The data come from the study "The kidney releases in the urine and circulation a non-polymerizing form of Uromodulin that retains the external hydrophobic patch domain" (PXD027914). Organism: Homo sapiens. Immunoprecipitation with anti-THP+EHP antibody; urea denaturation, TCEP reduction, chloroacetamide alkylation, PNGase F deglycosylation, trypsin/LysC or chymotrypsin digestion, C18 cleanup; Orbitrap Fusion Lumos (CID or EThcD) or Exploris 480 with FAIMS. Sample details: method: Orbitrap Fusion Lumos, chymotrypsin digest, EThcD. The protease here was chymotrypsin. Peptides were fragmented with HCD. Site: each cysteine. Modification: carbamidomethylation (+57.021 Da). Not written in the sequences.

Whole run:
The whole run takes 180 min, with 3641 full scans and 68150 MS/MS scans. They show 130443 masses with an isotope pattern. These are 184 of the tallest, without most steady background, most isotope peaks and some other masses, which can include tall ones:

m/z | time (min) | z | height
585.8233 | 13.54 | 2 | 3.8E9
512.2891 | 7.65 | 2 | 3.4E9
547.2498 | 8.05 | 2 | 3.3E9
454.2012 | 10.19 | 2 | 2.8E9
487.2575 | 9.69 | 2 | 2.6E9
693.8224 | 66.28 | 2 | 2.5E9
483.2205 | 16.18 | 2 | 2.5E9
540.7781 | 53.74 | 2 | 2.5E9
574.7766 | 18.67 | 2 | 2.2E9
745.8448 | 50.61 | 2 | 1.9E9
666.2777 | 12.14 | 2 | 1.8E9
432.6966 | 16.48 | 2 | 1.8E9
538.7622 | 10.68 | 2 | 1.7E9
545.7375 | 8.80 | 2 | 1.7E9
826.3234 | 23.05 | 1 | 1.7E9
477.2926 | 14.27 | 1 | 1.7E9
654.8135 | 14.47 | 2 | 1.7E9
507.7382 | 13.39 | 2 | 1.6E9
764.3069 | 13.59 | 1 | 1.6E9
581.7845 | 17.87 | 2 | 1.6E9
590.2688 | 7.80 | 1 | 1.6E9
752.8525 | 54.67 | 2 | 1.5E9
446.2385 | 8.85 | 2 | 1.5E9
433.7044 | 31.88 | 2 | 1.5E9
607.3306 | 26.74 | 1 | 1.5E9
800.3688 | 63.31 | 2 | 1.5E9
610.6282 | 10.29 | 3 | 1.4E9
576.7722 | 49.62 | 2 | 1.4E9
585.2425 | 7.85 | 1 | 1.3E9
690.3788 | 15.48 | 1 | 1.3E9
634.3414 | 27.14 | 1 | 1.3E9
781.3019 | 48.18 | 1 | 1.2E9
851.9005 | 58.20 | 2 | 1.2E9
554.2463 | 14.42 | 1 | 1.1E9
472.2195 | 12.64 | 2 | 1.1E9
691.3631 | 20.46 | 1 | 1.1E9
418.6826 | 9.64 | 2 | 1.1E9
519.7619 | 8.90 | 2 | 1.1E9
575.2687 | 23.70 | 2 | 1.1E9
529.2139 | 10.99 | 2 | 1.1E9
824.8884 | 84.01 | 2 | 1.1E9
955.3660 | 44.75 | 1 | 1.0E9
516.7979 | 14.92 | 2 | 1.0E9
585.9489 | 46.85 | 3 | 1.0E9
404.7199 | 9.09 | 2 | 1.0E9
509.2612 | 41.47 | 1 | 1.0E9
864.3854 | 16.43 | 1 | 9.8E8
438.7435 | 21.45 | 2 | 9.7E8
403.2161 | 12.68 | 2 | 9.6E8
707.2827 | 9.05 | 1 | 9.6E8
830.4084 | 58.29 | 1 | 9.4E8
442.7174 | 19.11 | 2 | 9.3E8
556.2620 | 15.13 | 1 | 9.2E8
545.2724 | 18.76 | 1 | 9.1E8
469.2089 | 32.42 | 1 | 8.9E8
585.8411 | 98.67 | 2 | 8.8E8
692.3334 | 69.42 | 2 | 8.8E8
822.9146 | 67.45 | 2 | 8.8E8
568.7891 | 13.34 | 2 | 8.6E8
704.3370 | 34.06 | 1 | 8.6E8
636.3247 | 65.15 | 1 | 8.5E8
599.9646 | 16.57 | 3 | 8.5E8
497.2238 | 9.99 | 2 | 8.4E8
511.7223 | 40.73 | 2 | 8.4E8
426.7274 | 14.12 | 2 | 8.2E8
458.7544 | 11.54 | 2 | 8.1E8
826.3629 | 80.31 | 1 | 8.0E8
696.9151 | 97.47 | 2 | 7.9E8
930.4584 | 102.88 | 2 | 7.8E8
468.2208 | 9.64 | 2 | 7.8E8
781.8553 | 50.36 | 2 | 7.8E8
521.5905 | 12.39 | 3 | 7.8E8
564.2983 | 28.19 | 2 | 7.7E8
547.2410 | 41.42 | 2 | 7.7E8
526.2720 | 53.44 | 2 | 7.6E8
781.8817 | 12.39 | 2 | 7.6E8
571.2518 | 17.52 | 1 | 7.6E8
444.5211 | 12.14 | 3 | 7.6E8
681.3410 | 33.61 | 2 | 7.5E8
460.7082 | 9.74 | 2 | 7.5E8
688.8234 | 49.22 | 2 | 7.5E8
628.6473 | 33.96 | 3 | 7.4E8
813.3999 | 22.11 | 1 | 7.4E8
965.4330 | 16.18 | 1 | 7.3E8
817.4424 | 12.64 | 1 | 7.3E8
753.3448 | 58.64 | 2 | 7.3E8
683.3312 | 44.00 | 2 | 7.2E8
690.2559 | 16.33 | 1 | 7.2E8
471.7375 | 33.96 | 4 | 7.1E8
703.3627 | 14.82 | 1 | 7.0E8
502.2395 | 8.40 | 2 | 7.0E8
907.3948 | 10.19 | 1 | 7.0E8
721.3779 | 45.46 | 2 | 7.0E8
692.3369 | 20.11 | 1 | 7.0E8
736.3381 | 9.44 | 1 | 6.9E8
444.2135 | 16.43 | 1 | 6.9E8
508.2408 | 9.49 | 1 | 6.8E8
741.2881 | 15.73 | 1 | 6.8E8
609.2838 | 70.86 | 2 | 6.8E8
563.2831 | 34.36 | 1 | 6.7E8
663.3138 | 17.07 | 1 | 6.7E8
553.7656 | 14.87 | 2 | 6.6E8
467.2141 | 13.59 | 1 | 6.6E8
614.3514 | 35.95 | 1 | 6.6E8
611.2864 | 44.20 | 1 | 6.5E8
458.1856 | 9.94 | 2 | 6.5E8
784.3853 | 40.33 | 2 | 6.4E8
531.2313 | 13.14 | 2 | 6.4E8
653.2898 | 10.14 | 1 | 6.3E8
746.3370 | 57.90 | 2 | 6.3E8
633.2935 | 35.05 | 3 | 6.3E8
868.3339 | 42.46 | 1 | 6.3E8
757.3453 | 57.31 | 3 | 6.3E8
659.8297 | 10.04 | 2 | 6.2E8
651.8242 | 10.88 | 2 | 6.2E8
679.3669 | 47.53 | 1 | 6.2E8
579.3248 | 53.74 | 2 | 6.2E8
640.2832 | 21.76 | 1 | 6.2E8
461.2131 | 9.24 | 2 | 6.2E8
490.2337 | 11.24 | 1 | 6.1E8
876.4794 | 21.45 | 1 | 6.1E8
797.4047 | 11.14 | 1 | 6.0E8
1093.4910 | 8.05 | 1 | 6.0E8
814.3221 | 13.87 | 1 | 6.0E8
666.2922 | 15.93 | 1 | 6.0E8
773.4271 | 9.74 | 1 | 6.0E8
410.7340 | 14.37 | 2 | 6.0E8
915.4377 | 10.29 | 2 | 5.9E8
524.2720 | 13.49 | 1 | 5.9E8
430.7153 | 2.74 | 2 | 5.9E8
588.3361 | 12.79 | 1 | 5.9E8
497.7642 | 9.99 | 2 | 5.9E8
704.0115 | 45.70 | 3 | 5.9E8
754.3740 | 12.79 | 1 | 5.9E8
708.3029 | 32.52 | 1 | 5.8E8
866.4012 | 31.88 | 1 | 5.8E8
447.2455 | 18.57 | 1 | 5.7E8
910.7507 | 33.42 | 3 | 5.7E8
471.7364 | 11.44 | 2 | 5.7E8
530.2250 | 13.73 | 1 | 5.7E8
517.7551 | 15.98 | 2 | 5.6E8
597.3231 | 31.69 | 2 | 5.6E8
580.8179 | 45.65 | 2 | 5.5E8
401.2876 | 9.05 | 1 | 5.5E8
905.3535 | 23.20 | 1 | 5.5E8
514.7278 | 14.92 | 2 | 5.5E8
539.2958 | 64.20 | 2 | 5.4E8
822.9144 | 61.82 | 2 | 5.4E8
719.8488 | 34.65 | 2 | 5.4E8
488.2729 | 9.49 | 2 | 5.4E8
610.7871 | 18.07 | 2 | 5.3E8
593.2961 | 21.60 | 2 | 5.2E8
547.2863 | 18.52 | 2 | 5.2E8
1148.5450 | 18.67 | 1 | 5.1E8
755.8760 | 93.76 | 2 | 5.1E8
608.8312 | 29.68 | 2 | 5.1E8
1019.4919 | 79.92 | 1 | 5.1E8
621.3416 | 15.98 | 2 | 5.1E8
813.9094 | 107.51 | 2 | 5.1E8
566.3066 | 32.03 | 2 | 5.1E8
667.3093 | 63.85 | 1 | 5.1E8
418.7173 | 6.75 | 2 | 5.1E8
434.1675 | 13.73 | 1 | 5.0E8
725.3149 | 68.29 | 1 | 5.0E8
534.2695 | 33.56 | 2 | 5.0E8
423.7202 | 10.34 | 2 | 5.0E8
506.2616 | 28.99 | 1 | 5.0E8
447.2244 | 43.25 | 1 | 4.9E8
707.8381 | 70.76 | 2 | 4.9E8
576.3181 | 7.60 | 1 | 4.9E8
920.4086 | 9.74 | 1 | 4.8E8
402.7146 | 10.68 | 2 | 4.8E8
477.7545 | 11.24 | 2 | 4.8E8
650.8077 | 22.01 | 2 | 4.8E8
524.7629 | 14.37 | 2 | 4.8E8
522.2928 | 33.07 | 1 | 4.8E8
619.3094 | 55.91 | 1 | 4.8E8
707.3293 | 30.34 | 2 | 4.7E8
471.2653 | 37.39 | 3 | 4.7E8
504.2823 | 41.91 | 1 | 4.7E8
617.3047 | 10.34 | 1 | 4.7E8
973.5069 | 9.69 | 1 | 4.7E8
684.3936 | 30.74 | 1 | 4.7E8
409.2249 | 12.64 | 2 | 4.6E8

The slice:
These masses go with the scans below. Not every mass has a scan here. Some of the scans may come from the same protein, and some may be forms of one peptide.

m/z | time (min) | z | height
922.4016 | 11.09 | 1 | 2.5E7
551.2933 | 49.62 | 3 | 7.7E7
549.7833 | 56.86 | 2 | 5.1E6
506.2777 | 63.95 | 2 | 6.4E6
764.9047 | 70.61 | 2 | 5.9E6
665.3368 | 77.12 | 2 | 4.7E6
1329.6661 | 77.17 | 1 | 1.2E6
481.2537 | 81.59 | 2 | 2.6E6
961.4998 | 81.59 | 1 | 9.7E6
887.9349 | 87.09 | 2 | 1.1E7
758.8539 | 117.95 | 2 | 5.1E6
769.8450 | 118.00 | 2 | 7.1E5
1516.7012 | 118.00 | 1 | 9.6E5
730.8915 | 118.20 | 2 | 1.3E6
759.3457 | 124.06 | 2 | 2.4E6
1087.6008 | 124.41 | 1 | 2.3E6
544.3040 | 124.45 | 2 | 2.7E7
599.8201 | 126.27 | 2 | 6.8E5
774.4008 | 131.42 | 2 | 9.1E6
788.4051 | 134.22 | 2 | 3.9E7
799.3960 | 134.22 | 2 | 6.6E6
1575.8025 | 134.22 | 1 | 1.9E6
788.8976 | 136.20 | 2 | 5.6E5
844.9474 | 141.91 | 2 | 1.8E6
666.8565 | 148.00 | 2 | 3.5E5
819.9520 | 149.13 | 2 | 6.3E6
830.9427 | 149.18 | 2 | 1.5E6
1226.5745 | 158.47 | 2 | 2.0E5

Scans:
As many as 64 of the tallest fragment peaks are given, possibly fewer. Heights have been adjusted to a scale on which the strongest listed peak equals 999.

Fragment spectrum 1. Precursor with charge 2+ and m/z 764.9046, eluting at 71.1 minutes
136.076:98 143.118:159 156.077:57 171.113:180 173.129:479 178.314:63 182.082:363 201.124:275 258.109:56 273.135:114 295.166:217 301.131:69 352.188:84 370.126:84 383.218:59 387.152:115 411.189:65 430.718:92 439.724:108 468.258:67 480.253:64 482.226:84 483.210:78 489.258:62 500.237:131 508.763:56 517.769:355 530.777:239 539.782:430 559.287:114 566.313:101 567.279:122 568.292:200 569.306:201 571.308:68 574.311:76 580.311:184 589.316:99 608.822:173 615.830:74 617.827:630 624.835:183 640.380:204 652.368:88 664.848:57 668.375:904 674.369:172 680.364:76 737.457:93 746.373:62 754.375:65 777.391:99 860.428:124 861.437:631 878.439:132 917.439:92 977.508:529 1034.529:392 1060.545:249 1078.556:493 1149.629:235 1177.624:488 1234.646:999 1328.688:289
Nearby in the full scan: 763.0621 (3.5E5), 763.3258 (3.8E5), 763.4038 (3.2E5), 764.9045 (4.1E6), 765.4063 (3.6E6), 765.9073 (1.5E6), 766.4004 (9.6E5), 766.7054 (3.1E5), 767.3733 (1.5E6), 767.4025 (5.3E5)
Fragment matches: 182.082 is y1; 295.166 is y2; 352.188 is y3; 861.437 is y8; 1328.688 is y12; 664.848 is y12++; 201.124 is b2; 569.306 is b5; 668.375 is b6; 383.218 is b7++; 977.508 is b9; 489.258 is b9++; 1078.556 is b10; 539.782 is b10++; 1177.624 is b11; 589.316 is b11++; 1234.646 is b12; 617.827 is b12++; 674.369 is b13++; 746.373 is y7-H2O; 480.253 is b9-H2O++; 1060.545 is b10-H2O; 530.777 is b10-H2O++; 580.311 is b11-H2O++; 608.822 is b12-H2O++; 173.129 is a2; 640.380 is a6; 1149.629 is a11; 143.118 is internal GL-CO; 171.113 is internal GL; 411.189 is internal PPDT; 468.258 is internal VPRD; 567.279 is internal PPDTVG; 136.076 is Imm-Y
Suggested sequence: TVPRDVPPDTVGLY
Probability: 99%
Close rivals: -
From: Vasorin (VASN, Q6EMK4)

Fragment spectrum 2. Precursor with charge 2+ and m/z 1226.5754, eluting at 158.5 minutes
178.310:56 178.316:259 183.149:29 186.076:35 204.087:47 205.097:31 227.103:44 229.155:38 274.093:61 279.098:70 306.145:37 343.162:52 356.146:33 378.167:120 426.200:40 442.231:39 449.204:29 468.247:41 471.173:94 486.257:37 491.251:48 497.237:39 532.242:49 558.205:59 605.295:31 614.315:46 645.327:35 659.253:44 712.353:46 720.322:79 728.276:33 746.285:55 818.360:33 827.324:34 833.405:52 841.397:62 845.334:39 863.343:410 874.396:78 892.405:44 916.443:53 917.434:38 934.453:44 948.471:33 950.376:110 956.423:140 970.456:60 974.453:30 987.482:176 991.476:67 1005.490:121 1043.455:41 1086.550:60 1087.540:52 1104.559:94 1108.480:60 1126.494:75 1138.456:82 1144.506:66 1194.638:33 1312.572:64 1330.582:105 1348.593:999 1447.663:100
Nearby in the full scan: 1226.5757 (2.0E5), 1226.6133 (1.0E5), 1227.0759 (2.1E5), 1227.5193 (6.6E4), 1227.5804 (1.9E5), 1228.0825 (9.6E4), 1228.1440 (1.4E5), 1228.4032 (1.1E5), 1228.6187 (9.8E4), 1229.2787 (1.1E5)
Fragment matches: 205.097 is y1; 306.145 is y2; 863.343 is y7; 950.376 is y8; 1138.456 is y10; 1348.593 is y12; 1447.663 is y13; 279.098 is b2; 378.167 is b3; 491.251 is b4; 605.295 is b5; 720.322 is b6; 833.405 is b7; 934.453 is b8; 1005.490 is b9; 1104.559 is b10; 845.334 is y7-H2O; 1330.582 is y12-H2O; 916.443 is b8-H2O; 917.434 is b8-NH3; 987.482 is b9-H2O; 1086.550 is b10-H2O; 1087.540 is b10-NH3; 227.103 is internal PE; 343.162 is internal IND; 356.146 is internal PEE; 442.231 is internal VIND; 471.173 is internal PEED; 486.257 is internal PISTS; 558.205 is internal PEEDS; 659.253 is internal PEEDST
Suggested sequence: DYVINDLTAVPISTSPEEDSTW
Probability: 99%
Close rivals: -
From: Spermine synthase (SMS, P52788)

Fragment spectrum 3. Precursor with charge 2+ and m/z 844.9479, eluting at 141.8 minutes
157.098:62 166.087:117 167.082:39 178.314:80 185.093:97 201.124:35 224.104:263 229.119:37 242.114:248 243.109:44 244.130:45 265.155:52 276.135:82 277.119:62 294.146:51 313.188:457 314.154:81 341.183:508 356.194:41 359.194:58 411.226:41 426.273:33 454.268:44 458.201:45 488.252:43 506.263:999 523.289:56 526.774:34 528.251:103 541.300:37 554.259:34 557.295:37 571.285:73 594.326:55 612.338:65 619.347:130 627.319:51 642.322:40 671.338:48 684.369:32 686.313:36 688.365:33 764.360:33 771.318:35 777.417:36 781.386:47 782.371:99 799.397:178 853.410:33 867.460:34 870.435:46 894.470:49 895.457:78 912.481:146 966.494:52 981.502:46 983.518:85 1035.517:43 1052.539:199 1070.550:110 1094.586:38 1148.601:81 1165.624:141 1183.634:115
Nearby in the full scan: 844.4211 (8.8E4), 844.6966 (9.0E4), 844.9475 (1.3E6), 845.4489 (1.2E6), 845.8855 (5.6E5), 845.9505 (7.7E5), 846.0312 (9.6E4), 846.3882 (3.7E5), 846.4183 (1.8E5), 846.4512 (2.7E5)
Fragment matches: 166.087 is y1; 265.155 is y2; 506.263 is y5; 619.347 is y6; 777.417 is y8; 229.119 is b2; 557.295 is b5; 671.338 is b6; 799.397 is b7; 912.481 is b8; 983.518 is b9; 1070.550 is b10; 1183.634 is b11; 488.252 is y5-H2O; 688.365 is y7-H2O; 411.226 is b4-H2O; 781.386 is b7-H2O; 782.371 is b7-NH3; 894.470 is b8-H2O; 895.457 is b8-NH3; 966.494 is b9-NH3; 1052.539 is b10-H2O; 1165.624 is b11-H2O; 201.124 is a2; 157.098 is internal GV; 167.082 is internal PS-H2O; 185.093 is internal PS; 224.104 is internal PSG-H2O; 242.114 is internal PSG; 243.109 is internal QN; 244.130 is internal SGV; 313.188 is internal QIA; 341.183 is internal PSGV; 356.194 is internal NQI; 458.201 is internal SQNQ
Suggested sequence: LDLSQNQIASLPSGVF
Probability: 99%
Close rivals: -
From: Vasorin (VASN, Q6EMK4)

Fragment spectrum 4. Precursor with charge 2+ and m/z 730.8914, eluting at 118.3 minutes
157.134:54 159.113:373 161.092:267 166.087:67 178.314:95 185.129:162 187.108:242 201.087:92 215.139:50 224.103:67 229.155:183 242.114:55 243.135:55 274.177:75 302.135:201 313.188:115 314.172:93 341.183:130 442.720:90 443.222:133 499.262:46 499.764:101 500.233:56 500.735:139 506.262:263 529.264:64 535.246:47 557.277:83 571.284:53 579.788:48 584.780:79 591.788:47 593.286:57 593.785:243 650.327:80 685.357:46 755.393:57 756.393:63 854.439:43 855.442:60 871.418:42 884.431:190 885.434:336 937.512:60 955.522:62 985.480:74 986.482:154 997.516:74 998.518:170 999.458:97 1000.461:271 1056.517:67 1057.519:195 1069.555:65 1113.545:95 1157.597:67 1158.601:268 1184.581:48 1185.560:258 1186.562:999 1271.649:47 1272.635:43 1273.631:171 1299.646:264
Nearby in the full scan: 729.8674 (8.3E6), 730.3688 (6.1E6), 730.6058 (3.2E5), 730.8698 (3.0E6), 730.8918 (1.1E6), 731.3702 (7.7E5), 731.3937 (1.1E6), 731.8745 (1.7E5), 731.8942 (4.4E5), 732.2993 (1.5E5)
Compared with scan 3, this peptide measures about 228.11 Da lighter. Shared peaks include scan 3's y1 and y5. Moved by the same mass: that scan's b6 to 443.222 (b4 here), b7 to 571.284 (b5 here), b11 to 955.522 (b9 here).
Fragment matches: 166.087 is y1; 506.262 is y5; 443.222 is b4; 571.284 is b5; 955.522 is b9; 937.512 is b9-H2O
Suggested sequence: LSQNQIASLPSGVF
Probability: 90%
Close rivals: -
From: Vasorin (VASN, Q6EMK4)

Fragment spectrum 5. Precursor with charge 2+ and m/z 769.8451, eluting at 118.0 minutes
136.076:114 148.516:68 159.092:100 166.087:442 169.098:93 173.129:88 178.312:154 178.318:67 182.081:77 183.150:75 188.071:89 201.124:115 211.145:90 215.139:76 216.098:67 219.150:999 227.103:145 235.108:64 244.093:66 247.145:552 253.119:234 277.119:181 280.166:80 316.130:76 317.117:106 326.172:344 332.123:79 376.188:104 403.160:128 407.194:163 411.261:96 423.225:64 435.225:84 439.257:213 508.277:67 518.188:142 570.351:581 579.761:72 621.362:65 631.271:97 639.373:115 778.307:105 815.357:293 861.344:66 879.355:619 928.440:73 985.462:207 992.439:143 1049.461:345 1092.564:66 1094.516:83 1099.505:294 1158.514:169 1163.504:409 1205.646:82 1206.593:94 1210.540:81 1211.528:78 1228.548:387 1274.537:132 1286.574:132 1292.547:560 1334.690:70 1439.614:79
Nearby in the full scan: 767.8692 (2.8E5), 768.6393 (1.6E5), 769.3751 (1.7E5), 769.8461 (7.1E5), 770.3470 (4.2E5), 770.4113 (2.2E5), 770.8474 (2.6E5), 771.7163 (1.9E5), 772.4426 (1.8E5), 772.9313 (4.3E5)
Fragment matches: 166.087 is y1; 253.119 is y2; 518.188 is y5; 631.271 is y6; 778.307 is y7; 879.355 is y8; 992.439 is y9; 1049.461 is y10; 1163.504 is y11; 1292.547 is y12; 1439.614 is y13; 247.145 is b2; 376.188 is b3; 1158.514 is b10; 1286.574 is b12; 235.108 is y2-H2O; 815.357 is y8-CH4SO; 861.344 is y8-H2O; 928.440 is y9-CH4SO; 985.462 is y10-CH4SO; 1099.505 is y11-CH4SO; 1228.548 is y12-CH4SO; 1274.537 is y12-H2O; 1094.516 is b10-CH4SO; 219.150 is a2; 215.139 is internal IT; 216.098 is internal AGS; 244.093 is internal EN; 277.119 is internal FE
Suggested sequence: VFENGITM[Oxidation]LDAGSF with a sodium ion in place of a proton (+21.982 Da) (unlocalised)
Probability: 90%
Close rivals: -
From: Vasorin (VASN, Q6EMK4)

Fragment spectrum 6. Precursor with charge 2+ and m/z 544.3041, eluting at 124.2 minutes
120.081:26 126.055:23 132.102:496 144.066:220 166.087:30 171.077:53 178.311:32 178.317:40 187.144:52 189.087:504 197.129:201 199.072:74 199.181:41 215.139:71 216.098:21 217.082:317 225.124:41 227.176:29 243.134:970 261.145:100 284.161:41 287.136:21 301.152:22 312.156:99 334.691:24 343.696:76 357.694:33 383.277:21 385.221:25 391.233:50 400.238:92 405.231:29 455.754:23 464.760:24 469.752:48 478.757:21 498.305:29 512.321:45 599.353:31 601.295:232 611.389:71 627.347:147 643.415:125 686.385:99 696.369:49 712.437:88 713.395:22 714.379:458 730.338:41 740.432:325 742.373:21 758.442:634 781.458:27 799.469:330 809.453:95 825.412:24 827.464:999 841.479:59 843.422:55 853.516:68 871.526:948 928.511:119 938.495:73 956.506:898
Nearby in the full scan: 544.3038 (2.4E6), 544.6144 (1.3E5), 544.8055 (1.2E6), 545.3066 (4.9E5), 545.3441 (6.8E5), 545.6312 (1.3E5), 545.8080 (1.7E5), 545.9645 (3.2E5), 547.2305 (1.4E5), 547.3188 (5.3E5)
Fragment matches: 132.102 is y1; 261.145 is y2; 643.415 is y5; 758.442 is y6; 871.526 is y7; 217.082 is b2; 601.295 is b5; 301.152 is b5++; 714.379 is b6; 357.694 is b6++; 827.464 is b7; 956.506 is b8; 478.757 is b8++; 243.134 is y2-H2O; 740.432 is y6-H2O; 853.516 is y7-H2O; 199.072 is b2-H2O; 312.156 is b3-H2O; 696.369 is b6-H2O; 809.453 is b7-H2O; 405.231 is b7-H2O++; 938.495 is b8-H2O; 469.752 is b8-H2O++; 189.087 is a2; 686.385 is a6; 799.469 is a7; 928.511 is a8; 187.144 is internal TL-CO; 197.129 is internal TL-H2O; 199.181 is internal LL-CO; 215.139 is internal TL; 227.176 is internal LL; 383.277 is internal RLL; 385.221 is internal LDR; 498.305 is internal LDRL; 512.321 is internal RLLE
Suggested sequence: DTLDRLLEL
Probability: 98%
Close rivals: -
From: Vasorin (VASN, Q6EMK4)

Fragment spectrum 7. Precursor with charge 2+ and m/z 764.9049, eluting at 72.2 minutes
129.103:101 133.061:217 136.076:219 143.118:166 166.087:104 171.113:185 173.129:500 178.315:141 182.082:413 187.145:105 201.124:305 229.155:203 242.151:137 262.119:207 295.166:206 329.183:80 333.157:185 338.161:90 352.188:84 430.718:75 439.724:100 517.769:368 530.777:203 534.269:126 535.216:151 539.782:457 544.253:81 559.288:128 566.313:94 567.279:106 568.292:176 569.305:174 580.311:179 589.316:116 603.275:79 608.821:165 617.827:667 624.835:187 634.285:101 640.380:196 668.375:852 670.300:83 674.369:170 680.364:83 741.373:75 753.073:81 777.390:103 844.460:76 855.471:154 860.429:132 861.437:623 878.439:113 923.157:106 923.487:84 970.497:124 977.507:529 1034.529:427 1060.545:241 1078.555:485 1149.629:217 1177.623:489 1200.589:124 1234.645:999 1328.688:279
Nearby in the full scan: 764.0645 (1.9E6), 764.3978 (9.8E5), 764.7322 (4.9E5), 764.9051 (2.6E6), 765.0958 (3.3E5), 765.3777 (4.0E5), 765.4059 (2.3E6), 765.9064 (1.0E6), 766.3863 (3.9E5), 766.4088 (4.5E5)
Same precursor as scan 1. Recurring here: that scan's b12, b12++, b13++, y1, y2, y3, y8 and y12.
Fragment matches: 182.082 is y1; 295.166 is y2; 352.188 is y3; 861.437 is y8; 1328.688 is y12; 201.124 is b2; 569.305 is b5; 668.375 is b6; 977.507 is b9; 1078.555 is b10; 539.782 is b10++; 1177.623 is b11; 589.316 is b11++; 1234.645 is b12; 617.827 is b12++; 674.369 is b13++; 1060.545 is b10-H2O; 530.777 is b10-H2O++; 580.311 is b11-H2O++; 608.821 is b12-H2O++; 173.129 is a2; 640.380 is a6; 1149.629 is a11; 143.118 is internal GL-CO; 171.113 is internal GL; 567.279 is internal PPDTVG; 136.076 is Imm-Y
Suggested sequence: TVPRDVPPDTVGLY
Probability: 99%
Close rivals: -
From: Vasorin (VASN, Q6EMK4)

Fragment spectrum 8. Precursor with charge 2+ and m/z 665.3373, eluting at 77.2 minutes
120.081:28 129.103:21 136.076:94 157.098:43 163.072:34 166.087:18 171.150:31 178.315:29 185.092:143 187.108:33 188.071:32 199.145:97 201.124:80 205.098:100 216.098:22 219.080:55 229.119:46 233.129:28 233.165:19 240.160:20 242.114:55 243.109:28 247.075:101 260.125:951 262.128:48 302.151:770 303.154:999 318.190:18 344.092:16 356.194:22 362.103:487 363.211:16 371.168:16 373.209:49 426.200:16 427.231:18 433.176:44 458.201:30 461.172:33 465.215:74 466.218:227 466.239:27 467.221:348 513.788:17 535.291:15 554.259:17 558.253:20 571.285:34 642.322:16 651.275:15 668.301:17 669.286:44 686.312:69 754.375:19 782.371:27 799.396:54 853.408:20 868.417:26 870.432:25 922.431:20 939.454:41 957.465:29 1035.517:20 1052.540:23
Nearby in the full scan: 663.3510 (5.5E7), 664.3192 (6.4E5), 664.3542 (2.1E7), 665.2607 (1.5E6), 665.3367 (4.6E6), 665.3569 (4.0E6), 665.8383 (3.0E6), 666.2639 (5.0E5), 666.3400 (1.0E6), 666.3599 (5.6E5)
Fragment matches: 163.072 is y2; 260.125 is y3; 373.209 is y4; 229.119 is b2; 558.253 is b5; 686.312 is b6; 799.396 is b7; 870.432 is b8; 957.465 is b9; 242.114 is y3-H2O; 426.200 is b4-H2O; 668.301 is b6-H2O; 669.286 is b6-NH3; 782.371 is b7-NH3; 853.408 is b8-NH3; 939.454 is b9-H2O; 1052.540 is b10-H2O; 201.124 is a2; 356.194 is internal NQI; 371.168 is internal QNQ; 427.231 is internal NQIA; 458.201 is internal SQNQ
Suggested sequence: DLSQNQIASLPSG
Probability: 99%
Close rivals: -
From: Vasorin (VASN, Q6EMK4)

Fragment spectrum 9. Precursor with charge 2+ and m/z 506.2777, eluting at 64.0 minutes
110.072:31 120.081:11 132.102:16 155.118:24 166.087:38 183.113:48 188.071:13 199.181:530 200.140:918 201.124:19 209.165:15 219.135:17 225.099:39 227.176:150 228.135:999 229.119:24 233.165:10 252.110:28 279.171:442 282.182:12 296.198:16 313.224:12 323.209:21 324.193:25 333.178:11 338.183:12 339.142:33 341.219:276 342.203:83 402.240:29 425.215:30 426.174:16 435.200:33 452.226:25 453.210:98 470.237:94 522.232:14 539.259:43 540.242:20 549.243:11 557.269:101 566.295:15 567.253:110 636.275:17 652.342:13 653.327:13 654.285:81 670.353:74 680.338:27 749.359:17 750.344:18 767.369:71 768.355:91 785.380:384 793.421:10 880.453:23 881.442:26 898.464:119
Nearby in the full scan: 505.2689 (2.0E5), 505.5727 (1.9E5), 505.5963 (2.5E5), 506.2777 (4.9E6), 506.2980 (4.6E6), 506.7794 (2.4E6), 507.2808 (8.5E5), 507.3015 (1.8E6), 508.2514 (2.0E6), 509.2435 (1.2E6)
Fragment matches: 132.102 is y1; 219.135 is y2; 333.178 is y3; 470.237 is y4; 557.269 is y5; 670.353 is y6; 785.380 is y7; 898.464 is y8; 227.176 is b2; 342.203 is b3; 793.421 is b7; 880.453 is b8; 201.124 is y2-H2O; 452.226 is y4-H2O; 453.210 is y4-NH3; 539.259 is y5-H2O; 540.242 is y5-NH3; 652.342 is y6-H2O; 653.327 is y6-NH3; 767.369 is y7-H2O; 768.355 is y7-NH3; 881.442 is y8-NH3; 209.165 is b2-H2O; 324.193 is b3-H2O; 199.181 is a2; 338.183 is internal LSH; 339.142 is internal SHN; 426.174 is internal SHNS; 110.072 is Imm-H
Suggested sequence: LLDLSHNSL
Probability: 90%
Close rivals: LLDLSHNSI, probability 5%
Mass alone cannot separate the I and L versions.
From: Vasorin (VASN, Q6EMK4) (or a close relative)

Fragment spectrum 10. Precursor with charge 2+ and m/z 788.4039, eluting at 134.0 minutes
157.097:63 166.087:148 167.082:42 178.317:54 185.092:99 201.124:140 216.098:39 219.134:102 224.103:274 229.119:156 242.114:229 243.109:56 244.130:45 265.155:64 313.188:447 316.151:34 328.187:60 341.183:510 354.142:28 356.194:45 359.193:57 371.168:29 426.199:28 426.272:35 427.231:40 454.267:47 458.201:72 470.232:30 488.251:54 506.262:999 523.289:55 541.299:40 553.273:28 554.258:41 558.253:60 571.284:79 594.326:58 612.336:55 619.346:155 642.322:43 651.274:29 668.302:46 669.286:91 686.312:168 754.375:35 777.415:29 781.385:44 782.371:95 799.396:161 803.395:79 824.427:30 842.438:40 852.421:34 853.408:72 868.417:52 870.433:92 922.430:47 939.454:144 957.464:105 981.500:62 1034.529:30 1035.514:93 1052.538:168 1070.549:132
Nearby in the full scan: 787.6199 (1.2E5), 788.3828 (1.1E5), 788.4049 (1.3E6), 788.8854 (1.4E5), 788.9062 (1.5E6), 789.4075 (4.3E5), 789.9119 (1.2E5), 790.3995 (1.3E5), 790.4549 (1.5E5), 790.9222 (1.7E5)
Compared with scan 3, this peptide measures about 113.09 Da lighter. The peaks in common include scan 3's y1, y2, y5, y6 and y8. Shifted by that mass: that scan's b6 to 558.253 (b5 here), b7 to 686.312 (b6 here), b8 to 799.396 (b7 here), b9 to 870.433 (b8 here), b10 to 957.464 (b9 here).
Fragment matches: 166.087 is y1; 265.155 is y2; 506.262 is y5; 619.346 is y6; 777.415 is y8; 229.119 is b2; 316.151 is b3; 558.253 is b5; 686.312 is b6; 799.396 is b7; 870.433 is b8; 957.464 is b9; 1070.549 is b10; 488.251 is y5-H2O; 426.199 is b4-H2O; 668.302 is b6-H2O; 669.286 is b6-NH3; 781.385 is b7-H2O; 782.371 is b7-NH3; 852.421 is b8-H2O; 853.408 is b8-NH3; 939.454 is b9-H2O; 1052.538 is b10-H2O; 201.124 is a2; 842.438 is a8; 157.097 is internal GV; 167.082 is internal PS-H2O; 185.092 is internal PS; 216.098 is internal SQ; 224.103 is internal PSG-H2O; 242.114 is internal PSG; 243.109 is internal QN; 244.130 is internal SGV; 313.188 is internal QIA; 341.183 is internal PSGV; 356.194 is internal NQI; 371.168 is internal QNQ; 427.231 is internal NQIA; 458.201 is internal SQNQ
Suggested sequence: DLSQNQIASLPSGVF
Probability: 99%
Close rivals: -
From: Vasorin (VASN, Q6EMK4)

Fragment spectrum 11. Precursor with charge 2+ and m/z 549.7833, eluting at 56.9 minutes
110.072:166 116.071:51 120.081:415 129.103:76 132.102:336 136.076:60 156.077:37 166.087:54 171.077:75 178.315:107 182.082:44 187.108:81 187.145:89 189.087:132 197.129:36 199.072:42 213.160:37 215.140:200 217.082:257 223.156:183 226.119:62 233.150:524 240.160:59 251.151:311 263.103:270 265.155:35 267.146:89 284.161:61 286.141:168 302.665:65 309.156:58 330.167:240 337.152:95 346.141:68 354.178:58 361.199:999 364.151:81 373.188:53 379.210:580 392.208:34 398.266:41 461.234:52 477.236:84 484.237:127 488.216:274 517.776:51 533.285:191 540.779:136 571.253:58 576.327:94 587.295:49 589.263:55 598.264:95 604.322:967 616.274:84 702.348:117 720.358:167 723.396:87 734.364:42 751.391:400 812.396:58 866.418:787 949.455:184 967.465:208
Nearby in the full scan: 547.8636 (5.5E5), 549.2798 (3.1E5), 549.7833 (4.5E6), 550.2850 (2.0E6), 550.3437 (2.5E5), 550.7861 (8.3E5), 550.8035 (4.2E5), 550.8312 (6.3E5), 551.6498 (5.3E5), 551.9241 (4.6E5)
Fragment matches: 132.102 is y1; 233.150 is y2; 720.358 is y7; 251.151 is b2; 379.210 is b3; 533.285 is b5; 267.146 is b5++; 604.322 is b6; 302.665 is b6++; 751.391 is b7; 866.418 is b8; 967.465 is b9; 484.237 is b9++; 215.140 is y2-H2O; 330.167 is y3-H2O; 477.236 is y4-H2O; 702.348 is y7-H2O; 361.199 is b3-H2O; 587.295 is b6-NH3; 734.364 is b7-NH3; 949.455 is b9-H2O; 223.156 is a2; 576.327 is a6; 723.396 is a7; 540.779 is precursor-H2O++; 189.087 is internal DT-CO; 199.072 is internal DT-H2O; 217.082 is internal DT; 226.119 is internal QP; 263.103 is internal FD; 346.141 is internal FDT-H2O; 354.178 is internal QPGA; 364.151 is internal FDT; 373.188 is internal PGAF; 488.216 is internal PGAFD; 589.263 is internal PGAFDT; 110.072 is Imm-H; 120.081 is Imm-F
Suggested sequence: HIQPGAFDTL
Probability: 99%
Close rivals: -
From: Vasorin (VASN, Q6EMK4)

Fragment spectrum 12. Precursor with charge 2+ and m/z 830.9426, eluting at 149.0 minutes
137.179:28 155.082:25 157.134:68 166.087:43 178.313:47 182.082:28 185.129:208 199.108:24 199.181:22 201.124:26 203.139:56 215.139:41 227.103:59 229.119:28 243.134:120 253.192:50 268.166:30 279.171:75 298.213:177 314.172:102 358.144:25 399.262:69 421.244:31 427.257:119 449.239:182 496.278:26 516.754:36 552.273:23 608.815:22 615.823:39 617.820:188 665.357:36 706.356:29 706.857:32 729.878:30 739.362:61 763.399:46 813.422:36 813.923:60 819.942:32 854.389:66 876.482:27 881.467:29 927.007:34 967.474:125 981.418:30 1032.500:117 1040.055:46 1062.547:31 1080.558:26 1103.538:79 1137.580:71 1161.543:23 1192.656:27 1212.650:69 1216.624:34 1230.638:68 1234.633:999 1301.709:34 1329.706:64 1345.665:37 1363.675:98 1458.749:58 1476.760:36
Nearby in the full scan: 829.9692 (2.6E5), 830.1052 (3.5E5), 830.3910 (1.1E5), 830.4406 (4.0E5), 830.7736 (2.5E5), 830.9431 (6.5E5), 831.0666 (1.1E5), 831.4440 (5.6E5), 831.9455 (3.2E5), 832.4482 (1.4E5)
Fragment matches: 203.139 is y2; 854.389 is y8; 967.474 is y9; 1080.558 is y10; 1137.580 is y11; 1234.633 is y12; 1363.675 is y13; 1476.760 is y14; 185.129 is b2; 298.213 is b3; 427.257 is b4; 1230.638 is b12; 1329.706 is b13; 1458.749 is b14; 314.172 is y3-H2O; 1062.547 is y10-H2O; 1216.624 is y12-H2O; 1345.665 is y13-H2O; 157.134 is a2; 399.262 is a4; 1301.709 is a13; 155.082 is internal PG; 199.108 is internal EP-CO; 201.124 is internal VE-CO; 215.139 is internal LE-CO; 227.103 is internal EP; 229.119 is internal VE; 243.134 is internal LE; 268.166 is internal PGI
Suggested sequence: LALEPGILDTANVEAL and a sodium ion in place of a proton (+21.982 Da), position not fixed by the fragments
Probability: 90%
Close rivals: -
From: Vasorin (VASN, Q6EMK4)

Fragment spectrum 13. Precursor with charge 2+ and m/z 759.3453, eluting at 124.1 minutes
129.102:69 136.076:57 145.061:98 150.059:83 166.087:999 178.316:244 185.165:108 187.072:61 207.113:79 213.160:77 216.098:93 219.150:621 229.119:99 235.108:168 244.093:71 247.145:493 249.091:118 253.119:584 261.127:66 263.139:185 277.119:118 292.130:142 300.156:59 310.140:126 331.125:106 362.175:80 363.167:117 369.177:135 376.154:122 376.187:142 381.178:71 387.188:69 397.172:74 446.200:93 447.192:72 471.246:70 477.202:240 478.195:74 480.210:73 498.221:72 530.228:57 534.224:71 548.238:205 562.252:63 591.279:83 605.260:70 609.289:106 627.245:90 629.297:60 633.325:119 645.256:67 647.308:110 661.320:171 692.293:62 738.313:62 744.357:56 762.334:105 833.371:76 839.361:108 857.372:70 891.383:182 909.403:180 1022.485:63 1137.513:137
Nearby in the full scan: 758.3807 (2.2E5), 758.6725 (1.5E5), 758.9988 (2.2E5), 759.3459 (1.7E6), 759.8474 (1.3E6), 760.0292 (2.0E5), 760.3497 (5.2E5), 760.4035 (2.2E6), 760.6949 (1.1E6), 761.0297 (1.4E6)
Against scan 5, this peptide measures about 21.00 Da lighter. Recurring here: that scan's b2, b3, y1 and y2. Shifted by that mass: scan 5's b10 to 1137.513.
Fragment matches: 166.087 is y1; 253.119 is y2; 310.140 is y3; 381.178 is y4; 609.289 is y6; 857.372 is y8; 247.145 is b2; 376.187 is b3; 548.238 is b5; 661.320 is b6; 909.403 is b8; 1022.485 is b9; 1137.513 is b10; 235.108 is y2-H2O; 292.130 is y3-H2O; 363.167 is y4-H2O; 478.195 is y5-H2O; 591.279 is y6-H2O; 738.313 is y7-H2O; 839.361 is y8-H2O; 530.228 is b5-H2O; 744.357 is b7-H2O; 219.150 is a2; 633.325 is a6; 145.061 is internal GS; 187.072 is internal DA; 216.098 is internal AGS; 229.119 is internal LD; 244.093 is internal DAG; 249.091 is internal TM[Oxidation]; 261.127 is internal M[Oxidation]L; 277.119 is internal FE; 300.156 is internal LDA; 331.125 is internal DAGS; 362.175 is internal ITM[Oxidation]; 376.154 is internal M[Oxidation]LD; 387.188 is internal N[Deamidated]GIT; 447.192 is internal M[Oxidation]LDA; 477.202 is internal TM[Oxidation]LD
Suggested sequence: VFEN[Deamidated]GITM[Oxidation]LDAGSF
Probability: 95%
Close rivals: -
From: Vasorin (VASN, Q6EMK4)

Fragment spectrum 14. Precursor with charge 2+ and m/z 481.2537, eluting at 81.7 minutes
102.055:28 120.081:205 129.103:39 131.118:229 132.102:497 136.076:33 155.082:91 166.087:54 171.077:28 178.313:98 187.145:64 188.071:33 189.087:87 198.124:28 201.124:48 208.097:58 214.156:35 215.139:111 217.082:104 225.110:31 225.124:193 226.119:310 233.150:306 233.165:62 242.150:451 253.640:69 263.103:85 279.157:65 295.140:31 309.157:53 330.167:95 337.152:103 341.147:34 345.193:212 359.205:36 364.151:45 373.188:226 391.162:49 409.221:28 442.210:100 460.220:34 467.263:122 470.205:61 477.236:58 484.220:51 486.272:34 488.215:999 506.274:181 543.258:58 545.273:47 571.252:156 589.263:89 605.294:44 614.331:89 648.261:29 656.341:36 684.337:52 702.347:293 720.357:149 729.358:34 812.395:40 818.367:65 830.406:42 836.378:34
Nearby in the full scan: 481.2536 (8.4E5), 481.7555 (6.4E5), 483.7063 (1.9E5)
Relative to scan 11, this peptide measures about 137.06 Da lighter. The peaks in common include that scan's y1, y2 and y7. Shifted by that mass: that scan's b3 to 242.150 (b2 here), b6 to 467.263 (b5 here), b7 to 614.331 (b6 here), b8 to 729.358 (b7 here), b9 to 830.406 (b8 here).
Fragment matches: 132.102 is y1; 233.150 is y2; 720.357 is y7; 242.150 is b2; 467.263 is b5; 614.331 is b6; 729.358 is b7; 830.406 is b8; 215.139 is y2-H2O; 330.167 is y3-H2O; 477.236 is y4-H2O; 605.294 is y6-H2O; 702.347 is y7-H2O; 225.124 is b2-NH3; 812.395 is b8-H2O; 214.156 is a2; 226.119 is internal PGA; 364.151 is internal FDT; 373.188 is internal PGAF; 391.162 is internal GAFD; 488.215 is internal PGAFD; 589.263 is internal PGAFDT; 120.081 is Imm-F
Suggested sequence: IQPGAFDTL
Probability: 99%
Close rivals: -
From: Vasorin (VASN, Q6EMK4)

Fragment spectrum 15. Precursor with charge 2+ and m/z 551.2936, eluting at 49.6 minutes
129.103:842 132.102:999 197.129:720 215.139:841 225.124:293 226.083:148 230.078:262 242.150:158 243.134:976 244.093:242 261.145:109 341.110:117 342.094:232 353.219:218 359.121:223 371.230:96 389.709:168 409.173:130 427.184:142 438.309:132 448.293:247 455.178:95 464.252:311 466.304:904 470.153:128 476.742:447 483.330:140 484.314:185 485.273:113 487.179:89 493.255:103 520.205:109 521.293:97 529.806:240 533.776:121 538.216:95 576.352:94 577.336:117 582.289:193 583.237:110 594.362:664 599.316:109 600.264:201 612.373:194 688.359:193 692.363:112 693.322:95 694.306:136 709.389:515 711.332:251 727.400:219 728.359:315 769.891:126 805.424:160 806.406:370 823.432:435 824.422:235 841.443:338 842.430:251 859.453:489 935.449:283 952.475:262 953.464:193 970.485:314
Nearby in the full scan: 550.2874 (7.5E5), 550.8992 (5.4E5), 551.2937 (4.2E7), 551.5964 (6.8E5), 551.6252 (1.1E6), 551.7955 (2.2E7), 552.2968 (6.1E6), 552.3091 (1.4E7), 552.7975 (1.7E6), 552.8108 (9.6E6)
Fragment matches: 132.102 is y1; 261.145 is y2; 859.453 is y7; 243.134 is b2; 371.230 is b3; 484.314 is b4; 612.373 is b5; 727.400 is b6; 841.443 is b7; 970.485 is b8; 600.264 is y5-H2O; 842.430 is y7-NH3; 225.124 is b2-H2O; 353.219 is b3-H2O; 466.304 is b4-H2O; 594.362 is b5-H2O; 709.389 is b6-H2O; 823.432 is b7-H2O; 824.422 is b7-NH3; 952.475 is b8-H2O; 953.464 is b8-NH3; 476.742 is b8-H2O++; 215.139 is a2; 230.078 is internal DN; 242.150 is internal LQ; 244.093 is internal QD; 341.110 is internal DNE-H2O; 359.121 is internal DNE; 483.330 is internal LKLQ; 485.273 is internal KLQD; 487.179 is internal QDNE
Suggested sequence: ELKLQDNEL
Probability: 98%
Close rivals: -
From: Vasorin (VASN, Q6EMK4)

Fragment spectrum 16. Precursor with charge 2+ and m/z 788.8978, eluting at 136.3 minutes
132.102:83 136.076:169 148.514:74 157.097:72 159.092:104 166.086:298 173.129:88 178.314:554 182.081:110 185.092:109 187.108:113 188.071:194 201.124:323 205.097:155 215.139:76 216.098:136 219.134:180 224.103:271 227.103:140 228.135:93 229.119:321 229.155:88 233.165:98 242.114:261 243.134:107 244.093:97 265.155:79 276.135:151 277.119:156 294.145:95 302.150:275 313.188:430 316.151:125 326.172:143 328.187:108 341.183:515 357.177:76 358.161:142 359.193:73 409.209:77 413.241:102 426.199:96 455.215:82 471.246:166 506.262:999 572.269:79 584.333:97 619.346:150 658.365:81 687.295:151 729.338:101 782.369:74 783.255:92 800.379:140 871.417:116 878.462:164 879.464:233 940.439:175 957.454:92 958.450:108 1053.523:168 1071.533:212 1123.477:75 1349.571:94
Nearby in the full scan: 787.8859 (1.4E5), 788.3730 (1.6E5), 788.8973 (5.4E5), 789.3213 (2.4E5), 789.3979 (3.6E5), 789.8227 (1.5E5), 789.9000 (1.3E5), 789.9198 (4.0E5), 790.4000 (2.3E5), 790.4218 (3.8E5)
Compared with scan 10, the neutral mass is about 0.99 Da heavier. The peaks in common include scan 10's b2, b3, y1, y2, y5 and y6. Moved by the same mass: scan 10's b6 to 687.295, b7 to 800.379, b8 to 871.417, b9 to 958.450, b10 to 1071.533.
Fragment matches: 166.086 is y1; 265.155 is y2; 409.209 is y4; 506.262 is y5; 619.346 is y6; 229.119 is b2; 316.151 is b3; 687.295 is b6; 800.379 is b7; 871.417 is b8; 958.450 is b9; 1071.533 is b10; 426.199 is b4-H2O; 782.369 is b7-H2O; 940.439 is b9-H2O; 1053.523 is b10-H2O; 201.124 is a2; 224.103 is internal PSG-H2O; 242.114 is internal PSG; 313.188 is internal QIA; 341.183 is internal PSGV; 357.177 is internal N[Deamidated]QI
Suggested sequence: DLSQN[Deamidated]QIASLPSGVF
Probability: 85%
Close rivals: DLSQNQ[Deamidated]IASLPSGVF, probability 10%
The fragments leave the site open.
From: Vasorin (VASN, Q6EMK4)

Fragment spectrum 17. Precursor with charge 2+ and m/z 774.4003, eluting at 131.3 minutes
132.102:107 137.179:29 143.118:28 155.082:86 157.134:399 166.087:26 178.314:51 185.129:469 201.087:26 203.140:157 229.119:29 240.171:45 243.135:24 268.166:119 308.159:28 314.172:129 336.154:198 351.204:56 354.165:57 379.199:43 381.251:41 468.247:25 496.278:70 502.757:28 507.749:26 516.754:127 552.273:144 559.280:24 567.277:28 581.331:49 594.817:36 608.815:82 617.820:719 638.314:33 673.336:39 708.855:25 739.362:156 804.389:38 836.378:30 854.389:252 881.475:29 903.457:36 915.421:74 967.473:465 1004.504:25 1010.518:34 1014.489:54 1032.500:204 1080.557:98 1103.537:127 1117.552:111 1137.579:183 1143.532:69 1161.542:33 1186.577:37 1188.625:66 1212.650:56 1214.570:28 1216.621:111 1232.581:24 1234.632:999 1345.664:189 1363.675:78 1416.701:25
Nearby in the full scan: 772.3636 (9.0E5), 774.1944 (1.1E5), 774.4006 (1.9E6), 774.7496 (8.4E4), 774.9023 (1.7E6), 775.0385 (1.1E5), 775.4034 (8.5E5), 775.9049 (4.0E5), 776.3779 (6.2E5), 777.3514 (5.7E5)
Fragment matches: none made
Suggested sequence: not identified

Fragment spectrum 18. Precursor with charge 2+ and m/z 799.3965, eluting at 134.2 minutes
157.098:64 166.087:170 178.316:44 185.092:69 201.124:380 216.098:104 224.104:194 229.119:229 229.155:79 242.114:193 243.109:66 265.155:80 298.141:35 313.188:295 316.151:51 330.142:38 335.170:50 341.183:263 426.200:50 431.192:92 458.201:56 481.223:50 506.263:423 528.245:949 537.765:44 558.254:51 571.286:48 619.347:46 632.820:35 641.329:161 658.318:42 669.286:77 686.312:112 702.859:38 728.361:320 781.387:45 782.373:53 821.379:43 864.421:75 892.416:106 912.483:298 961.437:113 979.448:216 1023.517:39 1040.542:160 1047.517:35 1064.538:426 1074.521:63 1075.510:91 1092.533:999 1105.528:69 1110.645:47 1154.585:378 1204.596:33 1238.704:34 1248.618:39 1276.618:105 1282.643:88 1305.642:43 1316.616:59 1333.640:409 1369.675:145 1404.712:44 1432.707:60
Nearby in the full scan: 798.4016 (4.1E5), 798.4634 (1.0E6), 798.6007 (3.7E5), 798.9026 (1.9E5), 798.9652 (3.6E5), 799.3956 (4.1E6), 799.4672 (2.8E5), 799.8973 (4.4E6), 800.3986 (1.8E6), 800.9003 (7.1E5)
Fragment matches: none made
Suggested sequence: unknown

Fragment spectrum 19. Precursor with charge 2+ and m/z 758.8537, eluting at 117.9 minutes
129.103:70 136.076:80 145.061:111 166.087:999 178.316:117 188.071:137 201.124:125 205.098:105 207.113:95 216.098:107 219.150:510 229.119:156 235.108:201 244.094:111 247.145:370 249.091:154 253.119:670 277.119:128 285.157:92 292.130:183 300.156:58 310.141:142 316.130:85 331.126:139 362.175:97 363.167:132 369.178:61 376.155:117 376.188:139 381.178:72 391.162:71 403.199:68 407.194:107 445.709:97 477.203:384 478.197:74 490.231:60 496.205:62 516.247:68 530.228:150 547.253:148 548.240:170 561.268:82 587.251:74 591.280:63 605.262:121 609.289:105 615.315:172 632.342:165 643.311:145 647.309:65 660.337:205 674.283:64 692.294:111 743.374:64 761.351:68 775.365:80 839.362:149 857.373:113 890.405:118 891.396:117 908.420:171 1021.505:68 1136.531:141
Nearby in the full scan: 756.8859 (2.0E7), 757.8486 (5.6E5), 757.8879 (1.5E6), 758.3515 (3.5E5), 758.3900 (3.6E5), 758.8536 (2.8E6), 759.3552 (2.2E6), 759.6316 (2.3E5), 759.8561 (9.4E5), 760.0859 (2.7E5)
Compared with scan 13, this peptide measures about 0.98 Da lighter. Shared peaks include that scan's b2, b3, y1, y2, y3, y4, y6 and y8. Shifted by that mass: scan 13's b5 to 547.253, b6 to 660.337, b8 to 908.420, b9 to 1021.505, b10 to 1136.531.
Fragment matches: 166.087 is y1; 253.119 is y2; 310.141 is y3; 381.178 is y4; 496.205 is y5; 609.289 is y6; 857.373 is y8; 247.145 is b2; 376.188 is b3; 490.231 is b4; 547.253 is b5; 660.337 is b6; 908.420 is b8; 1021.505 is b9; 1136.531 is b10; 235.108 is y2-H2O; 292.130 is y3-H2O; 363.167 is y4-H2O; 478.197 is y5-H2O; 591.280 is y6-H2O; 839.362 is y8-H2O; 530.228 is b5-NH3; 643.311 is b6-NH3; 743.374 is b7-H2O; 890.405 is b8-H2O; 891.396 is b8-NH3; 219.150 is a2; 632.342 is a6; 145.061 is internal GS; 201.124 is internal LD-CO; 216.098 is internal AGS; 229.119 is internal LD; 244.094 is internal EN; 249.091 is internal TM[Oxidation]; 277.119 is internal FE; 285.157 is internal NGI; 300.156 is internal LDA; 331.126 is internal DAGS; 362.175 is internal ITM[Oxidation]; 376.155 is internal M[Oxidation]LD; 391.162 is internal FEN; 477.203 is internal TM[Oxidation]LD
Suggested sequence: VFENGITM[Oxidation]LDAGSF
Probability: 99%
Close rivals: -
From: Vasorin (VASN, Q6EMK4)

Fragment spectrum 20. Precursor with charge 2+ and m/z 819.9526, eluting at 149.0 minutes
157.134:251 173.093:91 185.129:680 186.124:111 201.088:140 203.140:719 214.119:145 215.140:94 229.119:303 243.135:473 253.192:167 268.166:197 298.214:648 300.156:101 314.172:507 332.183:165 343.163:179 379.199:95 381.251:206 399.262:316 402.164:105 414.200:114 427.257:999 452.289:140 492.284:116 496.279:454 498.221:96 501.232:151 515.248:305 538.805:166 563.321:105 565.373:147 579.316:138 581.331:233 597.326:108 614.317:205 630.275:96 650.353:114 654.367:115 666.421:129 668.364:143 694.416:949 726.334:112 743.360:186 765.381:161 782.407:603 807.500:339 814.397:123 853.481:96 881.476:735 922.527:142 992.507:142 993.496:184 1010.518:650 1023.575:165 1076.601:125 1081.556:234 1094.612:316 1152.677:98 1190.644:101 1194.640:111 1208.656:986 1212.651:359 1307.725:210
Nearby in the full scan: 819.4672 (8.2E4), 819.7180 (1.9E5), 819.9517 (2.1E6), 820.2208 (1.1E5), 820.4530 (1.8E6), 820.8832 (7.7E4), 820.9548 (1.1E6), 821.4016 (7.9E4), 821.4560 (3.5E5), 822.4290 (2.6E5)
Relative to scan 12, the neutral mass is about 21.98 Da lighter. Recurring here: scan 12's b2, b3, b4 and y2. Moved by the same mass: scan 12's b12 to 1208.656, b13 to 1307.725, y12 to 1212.651.
Fragment matches: 203.140 is y2; 332.183 is y3; 1212.651 is y12; 185.129 is b2; 298.214 is b3; 427.257 is b4; 581.331 is b6; 694.416 is b7; 807.500 is b8; 922.527 is b9; 1023.575 is b10; 1094.612 is b11; 1208.656 is b12; 1307.725 is b13; 314.172 is y3-H2O; 814.397 is y8-H2O; 1194.640 is y12-H2O; 563.321 is b6-H2O; 1076.601 is b11-H2O; 1190.644 is b12-H2O; 157.134 is a2; 399.262 is a4; 666.421 is a7; 173.093 is internal TA; 186.124 is internal NV-CO; 201.088 is internal EA; 214.119 is internal NV; 215.140 is internal LE-CO; 229.119 is internal LD; 243.135 is internal LE; 268.166 is internal PGI; 300.156 is internal VEA; 343.163 is internal NVE; 381.251 is internal PGIL; 402.164 is internal DTAN; 414.200 is internal ANVE; 496.279 is internal PGILD; 597.326 is internal PGILDT
Suggested sequence: LALEPGILDTANVEAL
Probability: 99%
Close rivals: -
From: Vasorin (VASN, Q6EMK4)

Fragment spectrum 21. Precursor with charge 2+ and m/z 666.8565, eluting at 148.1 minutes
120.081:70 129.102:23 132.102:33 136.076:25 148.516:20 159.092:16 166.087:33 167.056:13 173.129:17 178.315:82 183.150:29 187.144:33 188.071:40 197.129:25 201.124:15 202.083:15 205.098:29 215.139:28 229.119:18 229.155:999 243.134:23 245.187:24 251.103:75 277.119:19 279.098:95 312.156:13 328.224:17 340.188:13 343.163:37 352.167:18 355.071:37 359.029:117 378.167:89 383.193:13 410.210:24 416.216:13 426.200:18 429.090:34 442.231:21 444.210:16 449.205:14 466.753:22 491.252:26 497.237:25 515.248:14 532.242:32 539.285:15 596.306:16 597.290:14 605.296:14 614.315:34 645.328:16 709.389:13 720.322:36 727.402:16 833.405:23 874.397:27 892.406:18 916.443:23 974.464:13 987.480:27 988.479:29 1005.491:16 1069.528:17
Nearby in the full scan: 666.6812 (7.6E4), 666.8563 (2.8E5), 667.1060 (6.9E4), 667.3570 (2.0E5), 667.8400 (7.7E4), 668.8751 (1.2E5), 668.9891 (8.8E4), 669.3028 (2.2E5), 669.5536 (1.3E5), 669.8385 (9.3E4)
Against scan 2, the neutral mass is about 1119.44 Da lighter. Shared peaks include that scan's b2, b3, b4, b5, b6, b7 and b9. Moved by the same mass: scan 2's y12 to 229.155 (y2 here), y13 to 328.224 (y3 here).
Fragment matches: 132.102 is y1; 229.155 is y2; 328.224 is y3; 279.098 is b2; 378.167 is b3; 491.252 is b4; 605.296 is b5; 720.322 is b6; 833.405 is b7; 1005.491 is b9; 916.443 is b8-H2O; 987.480 is b9-H2O; 251.103 is a2; 187.144 is internal LT-CO; 197.129 is internal VP; 201.124 is internal DL-CO; 215.139 is internal LT; 229.119 is internal DL; 343.163 is internal IND; 442.231 is internal VIND; 444.210 is internal NDLT; 136.076 is Imm-Y; 988.479 is b9-H2O M+1
Suggested sequence: DYVINDLTAVPI
Probability: 99%
Close rivals: -
From: Spermine synthase (SMS, P52788)

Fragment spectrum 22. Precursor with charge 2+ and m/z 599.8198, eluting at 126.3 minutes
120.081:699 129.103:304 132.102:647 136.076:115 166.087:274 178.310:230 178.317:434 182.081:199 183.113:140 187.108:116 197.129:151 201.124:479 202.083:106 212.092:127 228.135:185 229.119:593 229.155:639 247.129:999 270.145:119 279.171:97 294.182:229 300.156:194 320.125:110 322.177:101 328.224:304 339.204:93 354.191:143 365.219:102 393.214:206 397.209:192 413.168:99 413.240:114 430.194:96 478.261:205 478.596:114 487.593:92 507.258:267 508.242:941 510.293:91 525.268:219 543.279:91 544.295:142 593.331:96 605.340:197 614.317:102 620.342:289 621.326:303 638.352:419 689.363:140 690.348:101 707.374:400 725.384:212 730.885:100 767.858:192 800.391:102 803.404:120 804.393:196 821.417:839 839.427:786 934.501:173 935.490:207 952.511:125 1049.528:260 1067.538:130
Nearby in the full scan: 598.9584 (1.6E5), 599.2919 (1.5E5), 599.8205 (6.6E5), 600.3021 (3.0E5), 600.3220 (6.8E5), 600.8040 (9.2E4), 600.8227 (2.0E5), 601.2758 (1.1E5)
Fragment matches: 132.102 is y1; 247.129 is y2; 339.204 is b3; 525.268 is b5; 638.352 is b6; 725.384 is b7; 839.427 is b8; 952.511 is b9; 1067.538 is b10; 229.119 is y2-H2O; 543.279 is y5-H2O; 322.177 is b3-NH3; 393.214 is b4-NH3; 507.258 is b5-H2O; 508.242 is b5-NH3; 620.342 is b6-H2O; 621.326 is b6-NH3; 707.374 is b7-H2O; 821.417 is b8-H2O; 934.501 is b9-H2O; 935.490 is b9-NH3; 1049.528 is b10-H2O; 183.113 is internal LS-H2O; 201.124 is internal LS; 202.083 is internal SN; 228.135 is internal NL; 300.156 is internal LAN[Deamidated]; 397.209 is internal PLAN[Deamidated]; 413.240 is internal LAN[Deamidated]L; 430.194 is internal N[Deamidated]LSN; 510.293 is internal PLAN[Deamidated]L
Suggested sequence: QPLAN[Deamidated]LSNLDL
Probability: 98%
Close rivals: -
From: Vasorin (VASN, Q6EMK4)

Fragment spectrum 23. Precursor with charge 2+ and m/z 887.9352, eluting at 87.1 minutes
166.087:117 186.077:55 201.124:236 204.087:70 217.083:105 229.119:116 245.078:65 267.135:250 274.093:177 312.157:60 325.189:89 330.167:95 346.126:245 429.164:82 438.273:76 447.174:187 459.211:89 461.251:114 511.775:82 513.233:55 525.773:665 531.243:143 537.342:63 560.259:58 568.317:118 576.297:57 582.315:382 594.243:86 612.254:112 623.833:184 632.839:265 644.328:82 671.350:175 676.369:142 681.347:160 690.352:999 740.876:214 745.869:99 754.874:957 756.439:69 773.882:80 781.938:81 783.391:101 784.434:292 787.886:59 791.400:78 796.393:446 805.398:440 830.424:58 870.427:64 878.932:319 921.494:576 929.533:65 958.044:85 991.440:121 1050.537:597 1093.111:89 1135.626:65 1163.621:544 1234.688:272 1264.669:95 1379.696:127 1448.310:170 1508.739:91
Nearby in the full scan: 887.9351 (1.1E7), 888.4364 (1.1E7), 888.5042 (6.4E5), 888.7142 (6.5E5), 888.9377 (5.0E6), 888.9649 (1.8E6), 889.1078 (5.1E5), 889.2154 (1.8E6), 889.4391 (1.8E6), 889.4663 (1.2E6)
Fragment matches: 166.087 is y1; 267.135 is y2; 612.254 is y5; 991.440 is y8; 773.882 is y13++; 830.424 is y14++; 229.119 is b2; 330.167 is b3; 671.350 is b6; 784.434 is b7; 921.494 is b8; 461.251 is b8++; 1050.537 is b9; 525.773 is b9++; 1163.621 is b10; 582.315 is b10++; 1264.669 is b11; 632.839 is b11++; 1379.696 is b12; 690.352 is b12++; 1508.739 is b13; 754.874 is b13++; 805.398 is b14++; 594.243 is y5-H2O; 312.157 is b3-H2O; 623.833 is b11-H2O++; 681.347 is b12-H2O++; 745.869 is b13-H2O++; 796.393 is b14-H2O++; 201.124 is a2; 756.439 is a7; 1135.626 is a10; 878.932 is precursor-H2O++; 217.083 is internal TN[Deamidated]; 245.078 is internal N[Deamidated]E; 346.126 is internal TN[Deamidated]E; 447.174 is internal TN[Deamidated]ET; 459.211 is internal EITN[Deamidated]
Suggested sequence: DLTANRLHEITN[Deamidated]ETF
Probability: 99%
Close rivals: -
From: Vasorin (VASN, Q6EMK4)

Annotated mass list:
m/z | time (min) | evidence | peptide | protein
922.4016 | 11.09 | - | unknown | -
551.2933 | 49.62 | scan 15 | ELKLQDNEL | VASN
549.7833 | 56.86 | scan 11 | HIQPGAFDTL | VASN
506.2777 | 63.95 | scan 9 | LLDLSHNSL | VASN (or a close relative)
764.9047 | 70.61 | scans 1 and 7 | TVPRDVPPDTVGLY | VASN
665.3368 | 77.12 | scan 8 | DLSQNQIASLPSG | VASN
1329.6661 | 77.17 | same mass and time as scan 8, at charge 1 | DLSQNQIASLPSG | VASN
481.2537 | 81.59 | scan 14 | IQPGAFDTL | VASN
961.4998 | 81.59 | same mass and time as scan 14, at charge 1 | IQPGAFDTL | VASN
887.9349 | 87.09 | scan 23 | DLTANRLHEITN[Deamidated]ETF | VASN
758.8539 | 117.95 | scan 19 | VFENGITM[Oxidation]LDAGSF | VASN
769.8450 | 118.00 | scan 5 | VFENGITM[Oxidation]LDAGSF and a sodium ion in place of a proton (+21.982 Da), position not fixed by the fragments | VASN
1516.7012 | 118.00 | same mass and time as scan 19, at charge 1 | VFENGITM[Oxidation]LDAGSF | VASN
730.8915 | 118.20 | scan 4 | LSQNQIASLPSGVF | VASN
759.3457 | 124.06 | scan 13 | VFEN[Deamidated]GITM[Oxidation]LDAGSF | VASN
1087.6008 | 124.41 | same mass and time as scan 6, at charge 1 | DTLDRLLEL | VASN
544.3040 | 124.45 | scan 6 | DTLDRLLEL | VASN
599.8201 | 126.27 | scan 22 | QPLAN[Deamidated]LSNLDL | VASN
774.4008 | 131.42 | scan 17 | unknown | -
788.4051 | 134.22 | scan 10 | DLSQNQIASLPSGVF | VASN
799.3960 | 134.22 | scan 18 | unknown | -
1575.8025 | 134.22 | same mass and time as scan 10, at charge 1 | DLSQNQIASLPSGVF | VASN
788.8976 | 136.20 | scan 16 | DLSQN[Deamidated]QIASLPSGVF (site uncertain) | VASN
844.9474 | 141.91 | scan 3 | LDLSQNQIASLPSGVF | VASN
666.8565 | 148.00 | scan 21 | DYVINDLTAVPI | SMS
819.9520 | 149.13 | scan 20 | LALEPGILDTANVEAL | VASN
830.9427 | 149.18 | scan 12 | LALEPGILDTANVEAL + a sodium ion in place of a proton (+21.982 Da) (site open) | VASN
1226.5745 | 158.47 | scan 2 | DYVINDLTAVPISTSPEEDSTW | SMS

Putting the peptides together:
- Scans 1, 3, 4, 5, 6, 7, 8, 9, 10, 11, 12, 13, 14, 15, 16, 19, 20, 22 and 23: 14 peptides of Vasorin (VASN, Q6EMK4). These scans cover residues 45-72, 81-120, 138-160 and 173-197 of its 673 residues. 1 of the peptides could also come from a close relative.
- Scans 2 and 21: 2 peptides of Spermine synthase (SMS, P52788). These scans cover residues 271-292 of its 366 residues.